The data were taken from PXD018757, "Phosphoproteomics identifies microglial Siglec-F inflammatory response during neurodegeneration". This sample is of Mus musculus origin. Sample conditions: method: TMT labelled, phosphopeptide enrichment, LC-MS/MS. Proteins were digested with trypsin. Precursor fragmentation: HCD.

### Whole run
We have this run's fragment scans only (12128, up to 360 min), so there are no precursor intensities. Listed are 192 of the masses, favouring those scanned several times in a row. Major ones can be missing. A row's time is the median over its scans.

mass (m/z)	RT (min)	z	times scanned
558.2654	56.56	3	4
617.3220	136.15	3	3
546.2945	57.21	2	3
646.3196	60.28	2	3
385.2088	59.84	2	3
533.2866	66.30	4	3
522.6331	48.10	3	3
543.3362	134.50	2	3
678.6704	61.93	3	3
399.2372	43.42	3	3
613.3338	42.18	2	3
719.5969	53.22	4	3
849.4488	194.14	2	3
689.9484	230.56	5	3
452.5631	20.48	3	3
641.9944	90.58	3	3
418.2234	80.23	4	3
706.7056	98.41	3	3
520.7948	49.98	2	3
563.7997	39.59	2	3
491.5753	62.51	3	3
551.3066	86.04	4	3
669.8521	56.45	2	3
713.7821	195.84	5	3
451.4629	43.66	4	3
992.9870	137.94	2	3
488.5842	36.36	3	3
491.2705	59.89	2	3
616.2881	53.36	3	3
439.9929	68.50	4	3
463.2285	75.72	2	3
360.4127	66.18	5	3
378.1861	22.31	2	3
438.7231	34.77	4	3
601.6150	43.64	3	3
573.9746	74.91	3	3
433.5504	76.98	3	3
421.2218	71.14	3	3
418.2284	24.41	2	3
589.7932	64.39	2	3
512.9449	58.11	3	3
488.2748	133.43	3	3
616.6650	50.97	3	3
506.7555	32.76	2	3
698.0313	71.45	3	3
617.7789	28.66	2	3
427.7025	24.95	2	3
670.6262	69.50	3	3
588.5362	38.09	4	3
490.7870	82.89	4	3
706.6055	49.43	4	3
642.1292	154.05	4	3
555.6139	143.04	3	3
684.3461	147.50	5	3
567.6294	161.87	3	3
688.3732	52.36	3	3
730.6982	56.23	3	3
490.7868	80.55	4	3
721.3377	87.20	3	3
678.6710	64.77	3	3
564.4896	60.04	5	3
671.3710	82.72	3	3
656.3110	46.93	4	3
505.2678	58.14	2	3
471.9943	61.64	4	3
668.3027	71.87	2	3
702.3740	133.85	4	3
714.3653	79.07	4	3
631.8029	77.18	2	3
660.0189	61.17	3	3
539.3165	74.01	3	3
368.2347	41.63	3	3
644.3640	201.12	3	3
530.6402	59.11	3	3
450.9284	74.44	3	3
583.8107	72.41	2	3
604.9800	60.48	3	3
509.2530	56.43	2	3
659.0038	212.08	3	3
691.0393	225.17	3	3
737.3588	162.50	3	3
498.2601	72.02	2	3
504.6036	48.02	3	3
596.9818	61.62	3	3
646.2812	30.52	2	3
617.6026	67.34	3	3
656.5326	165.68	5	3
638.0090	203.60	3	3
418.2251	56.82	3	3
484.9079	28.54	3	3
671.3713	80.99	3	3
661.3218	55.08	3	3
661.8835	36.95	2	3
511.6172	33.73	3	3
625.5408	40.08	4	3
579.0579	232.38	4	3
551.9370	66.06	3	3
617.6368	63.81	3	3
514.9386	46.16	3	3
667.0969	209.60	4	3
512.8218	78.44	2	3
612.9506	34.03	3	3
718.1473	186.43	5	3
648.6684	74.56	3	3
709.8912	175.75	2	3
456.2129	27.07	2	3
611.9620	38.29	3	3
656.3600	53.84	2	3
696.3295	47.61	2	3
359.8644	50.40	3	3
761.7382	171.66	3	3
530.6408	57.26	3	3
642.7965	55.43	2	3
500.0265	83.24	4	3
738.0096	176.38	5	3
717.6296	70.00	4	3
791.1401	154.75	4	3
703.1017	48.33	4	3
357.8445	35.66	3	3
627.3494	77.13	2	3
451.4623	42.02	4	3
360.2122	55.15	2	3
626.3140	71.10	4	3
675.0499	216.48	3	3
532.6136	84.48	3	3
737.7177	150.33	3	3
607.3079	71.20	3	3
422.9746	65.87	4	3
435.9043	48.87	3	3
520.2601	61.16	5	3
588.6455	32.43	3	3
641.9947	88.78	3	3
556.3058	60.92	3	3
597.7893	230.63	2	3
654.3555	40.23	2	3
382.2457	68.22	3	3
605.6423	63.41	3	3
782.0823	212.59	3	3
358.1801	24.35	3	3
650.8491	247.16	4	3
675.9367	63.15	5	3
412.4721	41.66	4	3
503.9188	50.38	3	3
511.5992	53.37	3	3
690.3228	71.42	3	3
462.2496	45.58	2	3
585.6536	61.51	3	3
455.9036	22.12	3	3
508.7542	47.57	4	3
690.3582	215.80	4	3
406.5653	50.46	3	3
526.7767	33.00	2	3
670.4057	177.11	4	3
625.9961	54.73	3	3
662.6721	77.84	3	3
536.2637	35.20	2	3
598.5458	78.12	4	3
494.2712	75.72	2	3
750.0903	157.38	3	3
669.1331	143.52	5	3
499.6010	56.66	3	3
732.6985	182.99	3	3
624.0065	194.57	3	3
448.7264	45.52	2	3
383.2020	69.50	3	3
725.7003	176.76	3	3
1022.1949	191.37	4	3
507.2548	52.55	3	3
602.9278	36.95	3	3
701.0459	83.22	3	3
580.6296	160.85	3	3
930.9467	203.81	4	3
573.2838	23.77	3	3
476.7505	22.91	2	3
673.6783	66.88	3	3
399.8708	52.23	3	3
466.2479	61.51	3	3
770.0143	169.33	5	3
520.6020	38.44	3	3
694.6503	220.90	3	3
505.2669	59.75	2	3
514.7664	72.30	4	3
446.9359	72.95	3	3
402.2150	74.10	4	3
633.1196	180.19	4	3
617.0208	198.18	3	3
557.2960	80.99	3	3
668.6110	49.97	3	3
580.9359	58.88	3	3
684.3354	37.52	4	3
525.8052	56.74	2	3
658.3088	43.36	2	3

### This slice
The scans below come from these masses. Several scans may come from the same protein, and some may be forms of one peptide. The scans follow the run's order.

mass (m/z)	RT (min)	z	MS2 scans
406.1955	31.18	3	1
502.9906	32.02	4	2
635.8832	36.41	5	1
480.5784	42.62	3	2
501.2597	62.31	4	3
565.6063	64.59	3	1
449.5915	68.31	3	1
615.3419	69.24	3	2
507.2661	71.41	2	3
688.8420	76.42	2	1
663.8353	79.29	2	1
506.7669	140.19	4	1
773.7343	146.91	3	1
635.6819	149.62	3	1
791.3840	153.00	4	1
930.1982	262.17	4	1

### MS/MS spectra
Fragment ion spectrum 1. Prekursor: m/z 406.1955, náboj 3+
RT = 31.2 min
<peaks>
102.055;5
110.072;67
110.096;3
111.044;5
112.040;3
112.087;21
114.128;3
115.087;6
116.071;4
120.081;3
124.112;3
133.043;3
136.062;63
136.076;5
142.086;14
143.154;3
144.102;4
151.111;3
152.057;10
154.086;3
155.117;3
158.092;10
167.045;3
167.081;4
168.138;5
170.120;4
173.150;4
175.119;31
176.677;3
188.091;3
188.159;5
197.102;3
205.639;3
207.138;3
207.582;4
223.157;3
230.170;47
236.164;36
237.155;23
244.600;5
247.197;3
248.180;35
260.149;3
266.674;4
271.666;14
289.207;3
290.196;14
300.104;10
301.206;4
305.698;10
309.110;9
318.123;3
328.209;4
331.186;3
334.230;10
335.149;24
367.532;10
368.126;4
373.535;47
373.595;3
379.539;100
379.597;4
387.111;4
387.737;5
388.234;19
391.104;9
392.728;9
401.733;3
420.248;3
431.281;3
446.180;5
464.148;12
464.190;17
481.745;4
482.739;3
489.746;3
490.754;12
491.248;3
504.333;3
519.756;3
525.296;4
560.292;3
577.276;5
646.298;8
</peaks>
Top hit: [+229.1629]-SRS[+79.9663]LEC[+57.0215]R
Assignment confidence: very likely
Protein: EH domain-binding protein 1 (Ehbp1, Q69ZW3)
Peak labels:
- 102.055: Imm-E
- 112.087: Imm-R-NH3
- 133.043: Imm-C(cam)
- 158.092: y1-NH3
- 175.119: y1
- 230.170: intact tag
- 237.155: b2^2
- 271.666: b3-H3PO4^2
- 289.207: a1
- 318.123: y2-NH3
- 328.209: b4-H3PO4^2
- 335.149: y2
- 373.535: p-H3PO4^3
- 392.728: b5-H3PO4^2
- 446.180: y3-H2O
- 464.190: y3
- 577.276: y4
- 646.298: y5-H3PO4

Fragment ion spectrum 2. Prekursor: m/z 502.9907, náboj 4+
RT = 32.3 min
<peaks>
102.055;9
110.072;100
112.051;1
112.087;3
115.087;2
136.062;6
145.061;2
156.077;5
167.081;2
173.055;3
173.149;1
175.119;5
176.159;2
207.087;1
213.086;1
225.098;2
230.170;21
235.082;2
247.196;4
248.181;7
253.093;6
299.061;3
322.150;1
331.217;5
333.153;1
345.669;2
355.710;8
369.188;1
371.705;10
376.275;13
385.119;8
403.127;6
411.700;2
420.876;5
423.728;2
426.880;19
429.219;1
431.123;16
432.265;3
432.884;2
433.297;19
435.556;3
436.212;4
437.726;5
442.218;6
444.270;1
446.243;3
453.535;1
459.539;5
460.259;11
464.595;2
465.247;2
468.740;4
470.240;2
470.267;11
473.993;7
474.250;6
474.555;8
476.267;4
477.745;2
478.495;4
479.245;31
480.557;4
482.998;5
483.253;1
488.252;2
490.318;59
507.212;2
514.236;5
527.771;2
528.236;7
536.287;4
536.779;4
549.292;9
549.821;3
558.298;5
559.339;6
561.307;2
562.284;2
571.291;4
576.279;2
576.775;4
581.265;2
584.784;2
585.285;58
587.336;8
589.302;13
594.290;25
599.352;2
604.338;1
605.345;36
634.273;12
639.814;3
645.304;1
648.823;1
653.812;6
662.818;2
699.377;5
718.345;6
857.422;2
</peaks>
Top hit: [+229.1629]-TEEERT[+79.9663]PNHDGGK[+229.1629] picked at isotope +1
Assignment confidence: very likely
Protein: Neural cell adhesion molecule 1 (Ncam1, P13595)
Peak labels:
- 102.055: Imm-E
- 110.072: Imm-H
- 112.087: Imm-R-NH3
- 145.061: int(DG-CO)
- 173.055: int(DG)
- 225.098: int(HD-CO)
- 230.170: intact tag
- 253.093: int(HD)
- 331.217: b1
- 371.705: y5^2
- 376.275: y1
- 432.265: a2
- 433.297: y2
- 437.726: b5^2
- 460.259: b2
- 468.740: y7-NH3^2
- 479.245: b6-H3PO4^2
- 490.318: y3
- 527.771: b7-H3PO4^2
- 528.236: b6^2
- 561.307: a3
- 571.291: b3-H2O
- 587.336: y4-H2O
- 589.302: b3
- 605.345: y4
- 718.345: b4
- 857.422: b5-NH3

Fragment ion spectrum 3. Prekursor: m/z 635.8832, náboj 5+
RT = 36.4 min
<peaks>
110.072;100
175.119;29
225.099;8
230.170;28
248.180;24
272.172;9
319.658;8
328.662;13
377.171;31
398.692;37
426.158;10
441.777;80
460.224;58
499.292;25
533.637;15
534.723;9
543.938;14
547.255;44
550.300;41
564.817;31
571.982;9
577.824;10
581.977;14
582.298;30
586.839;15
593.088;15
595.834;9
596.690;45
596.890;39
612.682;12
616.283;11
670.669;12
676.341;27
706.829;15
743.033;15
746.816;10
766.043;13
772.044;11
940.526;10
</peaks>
Top hit: [+229.1629]-DDSHS[+79.9663]AEDS[+79.9663]EDEK[+229.1629]DDHK[+229.1629]NVR
Assignment confidence: very likely
Protein: Nuclear ubiquitous casein and cyclin-dependent kinase substrate 1 (Nucks1, Q80XU3)
Peak labels:
- 110.072: Imm-H
- 175.119: y1
- 225.099: int(SH)
- 230.170: intact tag
- 377.171: b5-H3PO4^2
- 426.158: b5^2
- 441.777: y5^2
- 460.224: b2
- 499.292: y6^2
- 533.637: y9^3
- 534.723: b8-H3PO4^2
- 547.255: b3
- 571.982: y10^3
- 616.283: p-H3PO4^5
- 670.669: y12^3

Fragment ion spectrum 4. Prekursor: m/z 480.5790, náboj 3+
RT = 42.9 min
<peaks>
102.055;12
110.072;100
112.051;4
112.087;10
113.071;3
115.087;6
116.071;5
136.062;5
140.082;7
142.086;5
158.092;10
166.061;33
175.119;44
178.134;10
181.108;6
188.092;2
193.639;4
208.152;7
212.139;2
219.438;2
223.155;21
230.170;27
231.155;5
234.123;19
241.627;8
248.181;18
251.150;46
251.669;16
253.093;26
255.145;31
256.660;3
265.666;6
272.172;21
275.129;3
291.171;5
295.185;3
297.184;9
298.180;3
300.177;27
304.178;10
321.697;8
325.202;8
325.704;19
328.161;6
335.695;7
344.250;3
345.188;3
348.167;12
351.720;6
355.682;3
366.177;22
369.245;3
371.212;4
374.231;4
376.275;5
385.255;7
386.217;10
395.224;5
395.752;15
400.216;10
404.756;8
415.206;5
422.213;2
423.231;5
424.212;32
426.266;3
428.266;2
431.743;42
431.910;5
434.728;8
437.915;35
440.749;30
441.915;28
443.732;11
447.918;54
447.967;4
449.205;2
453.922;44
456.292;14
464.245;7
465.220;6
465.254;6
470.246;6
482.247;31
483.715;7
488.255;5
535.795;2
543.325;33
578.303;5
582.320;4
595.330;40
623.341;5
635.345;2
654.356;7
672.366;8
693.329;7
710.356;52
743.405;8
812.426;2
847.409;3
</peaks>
Top hit: [+229.1629]-RGSS[+79.9663]AESALPR
Assignment confidence: likely
Alternative assignments: [+229.1629]-RGS[+79.9663]SAESALPR (long shot)
Protein: Striated muscle-specific serine/threonine-protein kinase (Speg, Q62407)
Peak labels for the leading candidate:
- 102.055: Imm-E
- 112.087: Imm-R-NH3
- 158.092: y1-NH3
- 175.119: y1
- 193.639: b1^2
- 230.170: intact tag
- 255.145: y2-NH3
- 256.660: b3-H2O^2
- 265.666: b3^2
- 272.172: y2
- 300.177: b4-H3PO4^2
- 335.695: b5-H3PO4^2
- 385.255: y3
- 400.216: b6-H3PO4^2
- 426.266: b2-NH3
- 443.732: b7-H3PO4^2
- 447.918: p-H3PO4^3
- 449.205: b6^2
- 456.292: y4
- 483.715: b7-H2O^2
- 535.795: b9-H3PO4^2
- 543.325: y5
- 654.356: y6-H2O
- 672.366: y6
- 743.405: y7
- 812.426: y8-H3PO4

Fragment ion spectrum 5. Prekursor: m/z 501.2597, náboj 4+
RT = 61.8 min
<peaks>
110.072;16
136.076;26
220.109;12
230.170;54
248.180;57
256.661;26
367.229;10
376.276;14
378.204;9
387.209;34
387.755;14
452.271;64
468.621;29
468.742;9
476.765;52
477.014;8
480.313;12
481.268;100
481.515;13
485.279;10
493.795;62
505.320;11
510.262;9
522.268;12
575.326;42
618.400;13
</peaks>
Top hit: [+229.1629]-GRS[+79.9663]QDYPDRLEK[+229.1629]
Assignment confidence: very likely
Alternative assignments: [+229.1629]-GRSQDY[+79.9663]PDRLEK[+229.1629] (long shot)
Protein: Regulating synaptic membrane exocytosis protein 1 (Rims1, Q99NE5)
Peak labels for the leading candidate:
- 136.076: Imm-Y
- 230.170: intact tag
- 256.661: b3-H3PO4^2
- 376.276: y1
- 378.204: b5-H3PO4^2
- 387.755: y4^2
- 476.765: p-H3PO4^4
- 477.014: p-H3PO4^4 13C
- 485.279: y6-NH3^2
- 493.795: y6^2
- 505.320: y2
- 575.326: y7^2
- 618.400: y3

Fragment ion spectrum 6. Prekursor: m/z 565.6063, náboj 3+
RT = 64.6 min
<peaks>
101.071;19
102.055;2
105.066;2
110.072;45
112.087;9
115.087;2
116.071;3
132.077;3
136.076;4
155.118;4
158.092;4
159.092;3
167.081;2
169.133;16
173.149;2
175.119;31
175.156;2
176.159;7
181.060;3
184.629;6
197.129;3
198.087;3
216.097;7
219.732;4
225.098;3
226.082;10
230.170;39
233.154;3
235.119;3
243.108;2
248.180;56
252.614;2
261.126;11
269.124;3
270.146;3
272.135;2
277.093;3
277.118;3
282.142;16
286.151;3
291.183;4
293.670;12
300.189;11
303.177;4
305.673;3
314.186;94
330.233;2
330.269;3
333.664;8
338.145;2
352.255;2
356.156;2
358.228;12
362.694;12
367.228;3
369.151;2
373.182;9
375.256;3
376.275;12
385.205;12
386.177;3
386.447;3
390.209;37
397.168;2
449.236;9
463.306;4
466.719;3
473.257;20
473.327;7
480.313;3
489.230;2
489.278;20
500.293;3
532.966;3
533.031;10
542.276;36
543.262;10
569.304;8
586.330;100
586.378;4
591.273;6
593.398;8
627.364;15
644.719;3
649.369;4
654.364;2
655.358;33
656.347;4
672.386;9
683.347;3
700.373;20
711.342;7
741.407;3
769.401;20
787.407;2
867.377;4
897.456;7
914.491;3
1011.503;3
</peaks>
Top hit: [+229.1629]-QDS[+79.9663]LNQNPVSQR
Assignment confidence: near certain
Protein: Glutamate receptor ionotropic, NMDA 2A (Grin2a, P35436)
Peak labels:
- 101.071: Imm-Q
- 112.087: Imm-R-NH3
- 158.092: y1-NH3
- 175.119: y1
- 230.170: intact tag
- 286.151: y2-NH3
- 293.670: y5^2
- 303.177: y2
- 330.233: a1
- 358.228: b1
- 373.182: y3-NH3
- 390.209: y3
- 473.257: b2
- 489.278: y4
- 542.276: b3-H3PO4
- 569.304: y5-NH3
- 586.330: y5
- 655.358: b4-H3PO4
- 683.347: y6-NH3
- 700.373: y6
- 769.401: b5-H3PO4
- 867.377: b5
- 897.456: b6-H3PO4
- 1011.503: b7-H3PO4

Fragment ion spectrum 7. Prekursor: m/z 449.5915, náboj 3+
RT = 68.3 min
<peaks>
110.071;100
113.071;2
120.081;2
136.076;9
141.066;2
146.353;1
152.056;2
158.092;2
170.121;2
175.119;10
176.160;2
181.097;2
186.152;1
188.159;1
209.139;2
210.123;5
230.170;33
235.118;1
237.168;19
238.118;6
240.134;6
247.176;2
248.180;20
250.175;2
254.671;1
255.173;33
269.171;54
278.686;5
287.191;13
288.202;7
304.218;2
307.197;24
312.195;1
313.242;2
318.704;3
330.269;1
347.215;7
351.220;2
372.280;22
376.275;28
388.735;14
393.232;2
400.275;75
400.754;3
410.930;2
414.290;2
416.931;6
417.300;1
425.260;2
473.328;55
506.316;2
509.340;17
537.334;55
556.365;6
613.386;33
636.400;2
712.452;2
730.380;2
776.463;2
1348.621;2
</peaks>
Top hit: [+229.1629]-GLHVGT[+79.9663]PK[+229.1629]
Assignment confidence: near certain
Protein: AP-3 complex subunit beta-2 (Ap3b2, Q9JME5)
Peak labels:
- 110.071: Imm-H
- 230.170: intact tag
- 237.168: y2^2
- 269.171: b3^2
- 278.686: y3-H3PO4^2
- 287.191: b1
- 307.197: y4-H3PO4^2
- 318.704: b4^2
- 347.215: b5^2
- 372.280: a2
- 376.275: y1
- 388.735: b6-H3PO4^2
- 400.275: b2
- 416.931: p-H3PO4^3
- 425.260: y6-H3PO4^2
- 473.328: y2
- 509.340: a3
- 537.334: b3
- 556.365: y3-H3PO4
- 613.386: y4-H3PO4
- 636.400: b4
- 712.452: y5-H3PO4
- 776.463: b6-H3PO4

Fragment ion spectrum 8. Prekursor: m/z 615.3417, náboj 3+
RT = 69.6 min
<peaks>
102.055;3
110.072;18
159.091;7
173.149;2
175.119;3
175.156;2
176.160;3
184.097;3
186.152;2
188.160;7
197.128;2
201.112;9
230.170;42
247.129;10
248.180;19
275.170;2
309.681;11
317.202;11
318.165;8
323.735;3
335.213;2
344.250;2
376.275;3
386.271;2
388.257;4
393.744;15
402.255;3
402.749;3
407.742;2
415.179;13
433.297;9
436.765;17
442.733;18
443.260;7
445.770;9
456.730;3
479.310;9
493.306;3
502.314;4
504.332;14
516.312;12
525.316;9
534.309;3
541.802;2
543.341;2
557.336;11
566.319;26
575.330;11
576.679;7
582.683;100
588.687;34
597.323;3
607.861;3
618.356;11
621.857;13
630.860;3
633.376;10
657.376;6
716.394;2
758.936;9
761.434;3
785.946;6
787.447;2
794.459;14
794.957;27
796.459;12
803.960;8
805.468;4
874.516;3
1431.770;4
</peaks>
Top hit: [+229.1629]-SK[+229.1629]ES[+79.9663]LQEAGK[+229.1629]
Assignment confidence: near certain
Protein: Monocarboxylate transporter 1 (Slc16a1, P53986)
Peak labels:
- 102.055: Imm-E
- 230.170: intact tag
- 317.202: b1
- 376.275: y1
- 393.744: b3-NH3^2
- 402.255: b3^2
- 433.297: y2
- 436.765: b4-H3PO4^2
- 493.306: b5-H3PO4^2
- 504.332: y3
- 557.336: b6-H3PO4^2
- 582.683: p-H3PO4^3
- 597.323: b6-H2O^2
- 621.857: b7-H3PO4^2
- 633.376: y4
- 657.376: b8-H3PO4^2
- 761.434: y5
- 874.516: y6

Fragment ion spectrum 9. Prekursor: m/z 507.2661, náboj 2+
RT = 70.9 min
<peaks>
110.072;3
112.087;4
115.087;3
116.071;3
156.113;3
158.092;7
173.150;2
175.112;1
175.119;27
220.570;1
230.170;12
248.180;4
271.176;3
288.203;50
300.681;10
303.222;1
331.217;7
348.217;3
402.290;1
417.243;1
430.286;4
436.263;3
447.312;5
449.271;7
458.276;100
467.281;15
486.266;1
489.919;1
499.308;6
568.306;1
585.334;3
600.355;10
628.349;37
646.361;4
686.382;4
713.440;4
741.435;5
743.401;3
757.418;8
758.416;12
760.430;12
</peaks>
Top hit: unidentified

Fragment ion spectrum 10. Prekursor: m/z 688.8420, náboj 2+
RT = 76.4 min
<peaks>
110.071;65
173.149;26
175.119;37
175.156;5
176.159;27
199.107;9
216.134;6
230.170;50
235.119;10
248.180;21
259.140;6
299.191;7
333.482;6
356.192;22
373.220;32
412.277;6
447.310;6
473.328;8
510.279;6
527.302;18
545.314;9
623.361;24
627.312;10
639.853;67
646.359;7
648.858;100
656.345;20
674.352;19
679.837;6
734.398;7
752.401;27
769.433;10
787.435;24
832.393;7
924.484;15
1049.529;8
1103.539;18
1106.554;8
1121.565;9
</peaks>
Top hit: [+229.1629]-S[+79.9663]LDEIHPTR
Assignment confidence: near certain
Protein: Regulating synaptic membrane exocytosis protein 1 (Rims1, Q99NE5)
Peak labels:
- 110.071: Imm-H
- 175.119: y1
- 199.107: int(PT)
- 230.170: intact tag
- 235.119: int(HP)
- 259.140: y2-NH3
- 356.192: y3-NH3
- 373.220: y3
- 412.277: b2-H3PO4
- 510.279: y4
- 527.302: b3-H3PO4
- 623.361: y5
- 639.853: p-H3PO4^2
- 656.345: b4-H3PO4
- 679.837: p-H2O^2
- 734.398: y6-H2O
- 752.401: y6
- 769.433: b5-H3PO4

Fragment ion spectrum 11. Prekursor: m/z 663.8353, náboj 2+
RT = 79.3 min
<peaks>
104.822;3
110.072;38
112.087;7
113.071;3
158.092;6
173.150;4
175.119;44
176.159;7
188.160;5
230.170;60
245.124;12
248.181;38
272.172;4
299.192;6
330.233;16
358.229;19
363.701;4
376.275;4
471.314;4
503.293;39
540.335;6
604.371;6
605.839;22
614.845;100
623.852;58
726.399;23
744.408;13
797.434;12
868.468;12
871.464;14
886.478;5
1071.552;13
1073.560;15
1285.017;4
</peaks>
Top hit: [+229.1629]-QLS[+79.9663]ADAAVSR
Assignment confidence: near certain
Protein: Protein phosphatase 1 regulatory subunit 29 (Elfn2, Q68FM6)
Peak labels:
- 112.087: Imm-R-NH3
- 158.092: y1-NH3
- 175.119: y1
- 230.170: intact tag
- 245.124: y2-NH3
- 330.233: a1
- 358.229: b1
- 471.314: b2
- 503.293: y5
- 540.335: b3-H3PO4
- 614.845: p-H3PO4^2
- 726.399: b5-H3PO4
- 797.434: b6-H3PO4
- 868.468: b7-H3PO4
- 871.464: y9-H3PO4

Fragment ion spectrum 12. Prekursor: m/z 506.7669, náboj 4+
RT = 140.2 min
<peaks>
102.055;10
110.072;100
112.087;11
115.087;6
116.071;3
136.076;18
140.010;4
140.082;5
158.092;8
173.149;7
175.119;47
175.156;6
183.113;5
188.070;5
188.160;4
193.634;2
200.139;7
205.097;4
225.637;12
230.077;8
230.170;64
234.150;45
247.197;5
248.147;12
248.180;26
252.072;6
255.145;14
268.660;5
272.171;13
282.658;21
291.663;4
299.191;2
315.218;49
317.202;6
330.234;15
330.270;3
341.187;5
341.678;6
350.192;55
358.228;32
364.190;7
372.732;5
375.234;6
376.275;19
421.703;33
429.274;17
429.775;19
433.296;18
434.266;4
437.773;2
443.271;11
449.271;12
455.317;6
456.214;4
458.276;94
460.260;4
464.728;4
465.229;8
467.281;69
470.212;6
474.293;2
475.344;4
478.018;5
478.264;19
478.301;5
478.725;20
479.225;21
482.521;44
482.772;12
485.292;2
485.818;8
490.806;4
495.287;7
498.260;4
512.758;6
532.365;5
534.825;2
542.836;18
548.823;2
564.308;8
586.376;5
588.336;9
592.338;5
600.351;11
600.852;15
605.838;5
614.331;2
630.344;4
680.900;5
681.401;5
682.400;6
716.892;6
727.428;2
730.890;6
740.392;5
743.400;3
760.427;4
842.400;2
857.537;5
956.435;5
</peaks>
Top hit: [+229.1629]-QHS[+79.9663]YDNILDK[+229.1629]PR
Assignment confidence: near certain
Protein: Glutamate receptor ionotropic, NMDA 2A (Grin2a, P35436)
Peak labels:
- 110.072: Imm-H
- 112.087: Imm-R-NH3
- 136.076: Imm-Y
- 158.092: y1-NH3
- 175.119: y1
- 230.170: intact tag
- 248.147: b2^2
- 255.145: y2-NH3
- 272.171: y2
- 282.658: b3-H3PO4^2
- 315.218: y3^2
- 330.234: a1
- 358.228: b1
- 364.190: b4-H3PO4^2
- 372.732: y4^2
- 421.703: b5-H3PO4^2
- 429.274: y5^2
- 478.264: b2-NH3
- 478.725: b6-H3PO4^2
- 479.225: b6-H3PO4^2 13C
- 485.818: y6^2
- 495.287: b2
- 542.836: y7^2
- 564.308: b3-H3PO4
- 586.376: int(LDK[+229.1629])
- 600.351: y8^2
- 600.852: y8^2 13C
- 727.428: y4-NH3
- 842.400: b5-H3PO4
- 857.537: y5
- 956.435: b6-H3PO4

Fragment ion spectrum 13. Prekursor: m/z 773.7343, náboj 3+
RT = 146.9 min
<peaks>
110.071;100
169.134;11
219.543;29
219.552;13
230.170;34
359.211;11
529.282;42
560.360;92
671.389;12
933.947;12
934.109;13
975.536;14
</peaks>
Top hit: [+229.1629]-ETS[+79.9663]PISSHPVTWQPSK[+229.1629]
Assignment confidence: likely
Alternative assignments: [+229.1629]-ET[+79.9663]SPISSHPVTWQPSK[+229.1629] (long shot); [+229.1629]-ETSPISS[+79.9663]HPVTWQPSK[+229.1629] (long shot); [+229.1629]-ETSPIS[+79.9663]SHPVTWQPSK[+229.1629] (long shot)
Protein: Regulating synaptic membrane exocytosis protein 1 (Rims1, Q99NE5)
Peak labels for the leading candidate:
- 110.071: Imm-H
- 230.170: intact tag
- 359.211: b1
- 529.282: b3-H3PO4
- 560.360: y3
- 671.389: y4-NH3
- 975.536: y6

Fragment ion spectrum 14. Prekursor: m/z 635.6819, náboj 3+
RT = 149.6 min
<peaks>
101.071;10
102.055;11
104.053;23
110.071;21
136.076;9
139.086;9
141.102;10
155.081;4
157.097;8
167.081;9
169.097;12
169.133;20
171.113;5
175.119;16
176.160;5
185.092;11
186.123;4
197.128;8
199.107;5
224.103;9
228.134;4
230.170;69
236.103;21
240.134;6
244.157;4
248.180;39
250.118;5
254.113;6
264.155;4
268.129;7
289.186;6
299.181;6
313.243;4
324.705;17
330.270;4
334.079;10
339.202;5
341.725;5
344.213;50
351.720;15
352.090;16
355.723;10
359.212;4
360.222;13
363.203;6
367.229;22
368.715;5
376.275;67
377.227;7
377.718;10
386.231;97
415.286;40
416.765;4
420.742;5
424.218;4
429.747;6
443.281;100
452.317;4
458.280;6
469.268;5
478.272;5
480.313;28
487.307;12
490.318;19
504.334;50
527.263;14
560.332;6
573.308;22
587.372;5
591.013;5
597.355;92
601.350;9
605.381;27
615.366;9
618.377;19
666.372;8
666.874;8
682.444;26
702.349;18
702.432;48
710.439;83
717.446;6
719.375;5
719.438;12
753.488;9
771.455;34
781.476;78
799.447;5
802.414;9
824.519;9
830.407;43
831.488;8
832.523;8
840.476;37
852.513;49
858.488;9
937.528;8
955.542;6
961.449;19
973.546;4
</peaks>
Top hit: [+229.1629]-NVPGLAAPSS[+79.9663]PTQK[+229.1629]
Assignment confidence: near certain
Protein: Serine/threonine-protein phosphatase 6 regulatory subunit 2 (Ppp6r2, Q8R3Q2)
Peak labels:
- 101.071: Imm-Q
- 141.102: int(AP-CO)
- 155.081: int(PG)
- 157.097: int(PS-CO)
- 167.081: int(PS-H2O)
- 169.097: int(AP)
- 169.133: int(VP-CO)
- 171.113: int(GL)
- 185.092: int(PS)
- 197.128: int(VP)
- 199.107: int(PT)
- 230.170: intact tag
- 240.134: int(AAP)
- 244.157: y2-NH3^2
- 334.079: int(PSS[+79.9663]-H2O)
- 339.202: int(PGLA)
- 344.213: b1
- 351.720: y4^2
- 352.090: int(PSS[+79.9663])
- 376.275: y1
- 386.231: y5-H3PO4^2
- 415.286: a2
- 429.747: y6-H3PO4^2
- 443.281: b2
- 478.272: y7-H3PO4^2
- 487.307: y2-NH3
- 504.334: y2
- 527.263: y7^2
- 587.372: y3-H2O
- 597.355: b4
- 605.381: y3
- 682.444: a5
- 702.432: y4
- 710.439: b5
- 771.455: y5-H3PO4
- 781.476: b6
- 824.519: a7
- 852.513: b7
- 858.488: y6-H3PO4
- 955.542: y7-H3PO4

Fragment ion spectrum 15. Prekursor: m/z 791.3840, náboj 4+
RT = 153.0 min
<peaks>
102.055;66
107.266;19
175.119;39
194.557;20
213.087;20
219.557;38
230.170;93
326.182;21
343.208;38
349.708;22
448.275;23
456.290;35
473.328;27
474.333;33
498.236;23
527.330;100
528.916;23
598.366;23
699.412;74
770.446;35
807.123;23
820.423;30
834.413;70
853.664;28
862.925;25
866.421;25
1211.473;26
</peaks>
Top hit: [+229.1629]-AFYGS[+79.9663]EEDEAK[+229.1629]GPGSEEAATAALPAR
Assignment confidence: very likely
Protein: AP-3 complex subunit beta-2 (Ap3b2, Q9JME5)
Peak labels:
- 102.055: Imm-E
- 175.119: y1
- 230.170: intact tag
- 326.182: y3-NH3
- 343.208: y3
- 448.275: b2
- 456.290: y4
- 527.330: y5
- 598.366: y6
- 699.412: y7
- 770.446: y8
- 834.413: b11-H3PO4^2
- 862.925: b12-H3PO4^2
- 866.421: b6-H3PO4

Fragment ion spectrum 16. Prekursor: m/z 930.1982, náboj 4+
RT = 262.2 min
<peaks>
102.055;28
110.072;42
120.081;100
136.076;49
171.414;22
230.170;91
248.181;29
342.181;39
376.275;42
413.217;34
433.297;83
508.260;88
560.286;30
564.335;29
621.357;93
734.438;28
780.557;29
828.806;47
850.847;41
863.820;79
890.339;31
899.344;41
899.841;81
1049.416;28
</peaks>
Top hit: [+229.1629]-YDPDS[+79.9663]GHDSGAEDAAVEALPPFAFLTIGMGK[+229.1629] picked at isotope +1
Assignment confidence: likely
Alternative assignments: [+229.1629]-YDPDSGHDS[+79.9663]GAEDAAVEALPPFAFLTIGMGK[+229.1629] picked at isotope +1 (long shot)
Protein: Tripartite motif-containing protein 46 (Trim46, Q7TNM2)
Peak labels for the leading candidate:
- 102.055: Imm-E
- 110.072: Imm-H
- 120.081: Imm-F
- 136.076: Imm-Y
- 230.170: intact tag
- 342.181: int(PPF)
- 376.275: y1
- 413.217: int(PPFA)
- 433.297: y2
- 508.260: b2
- 560.286: int(PPFAF)
- 564.335: y3
- 621.357: y4
- 734.438: y5
- 863.820: b14^2
- 890.339: b15-H2O^2
- 899.344: b15^2
- 899.841: b15^2 13C

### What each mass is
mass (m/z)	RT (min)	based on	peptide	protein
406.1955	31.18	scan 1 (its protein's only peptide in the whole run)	[+229.1629]-SRS[+79.9663]LEC[+57.0215]R	Ehbp1 (rests on one peptide)
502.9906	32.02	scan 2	[+229.1629]-TEEERT[+79.9663]PNHDGGK[+229.1629] picked at isotope +1	Ncam1
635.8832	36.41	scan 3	[+229.1629]-DDSHS[+79.9663]AEDS[+79.9663]EDEK[+229.1629]DDHK[+229.1629]NVR	Nucks1
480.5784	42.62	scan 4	[+229.1629]-RGSS[+79.9663]AESALPR (site uncertain)	Speg
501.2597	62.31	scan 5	[+229.1629]-GRS[+79.9663]QDYPDRLEK[+229.1629] (site uncertain)	Rims1
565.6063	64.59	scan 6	[+229.1629]-QDS[+79.9663]LNQNPVSQR	Grin2a
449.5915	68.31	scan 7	[+229.1629]-GLHVGT[+79.9663]PK[+229.1629]	Ap3b2
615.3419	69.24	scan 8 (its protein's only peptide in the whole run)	[+229.1629]-SK[+229.1629]ES[+79.9663]LQEAGK[+229.1629]	Slc16a1 (rests on one peptide)
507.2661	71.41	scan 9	unknown	-
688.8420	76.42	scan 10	[+229.1629]-S[+79.9663]LDEIHPTR	Rims1
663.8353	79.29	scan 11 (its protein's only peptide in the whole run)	[+229.1629]-QLS[+79.9663]ADAAVSR	Elfn2 (rests on one peptide)
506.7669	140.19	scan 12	[+229.1629]-QHS[+79.9663]YDNILDK[+229.1629]PR	Grin2a
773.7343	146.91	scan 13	[+229.1629]-ETS[+79.9663]PISSHPVTWQPSK[+229.1629] (site uncertain)	Rims1
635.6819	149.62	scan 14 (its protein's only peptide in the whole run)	[+229.1629]-NVPGLAAPSS[+79.9663]PTQK[+229.1629]	Ppp6r2 (rests on one peptide)
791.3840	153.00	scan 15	[+229.1629]-AFYGS[+79.9663]EEDEAK[+229.1629]GPGSEEAATAALPAR	Ap3b2
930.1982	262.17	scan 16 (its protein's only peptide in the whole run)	[+229.1629]-YDPDS[+79.9663]GHDSGAEDAAVEALPPFAFLTIGMGK[+229.1629] picked at isotope +1 (site uncertain)	Trim46 (rests on one peptide)

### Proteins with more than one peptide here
- Scans 5, 10 and 13: 3 peptides of Regulating synaptic membrane exocytosis protein 1 (Rims1, Q99NE5). These scans cover residues 344-355, 411-426 and 812-820 of its 1463 residues.
- Scans 6 and 12: 2 peptides of Glutamate receptor ionotropic, NMDA 2A (Grin2a, P35436). These scans cover residues 1023-1034 and 1289-1300 of its 1464 residues.
- Scans 7 and 15: 2 peptides of AP-3 complex subunit beta-2 (Ap3b2, Q9JME5). These scans cover residues 268-293 and 905-912 of its 1082 residues.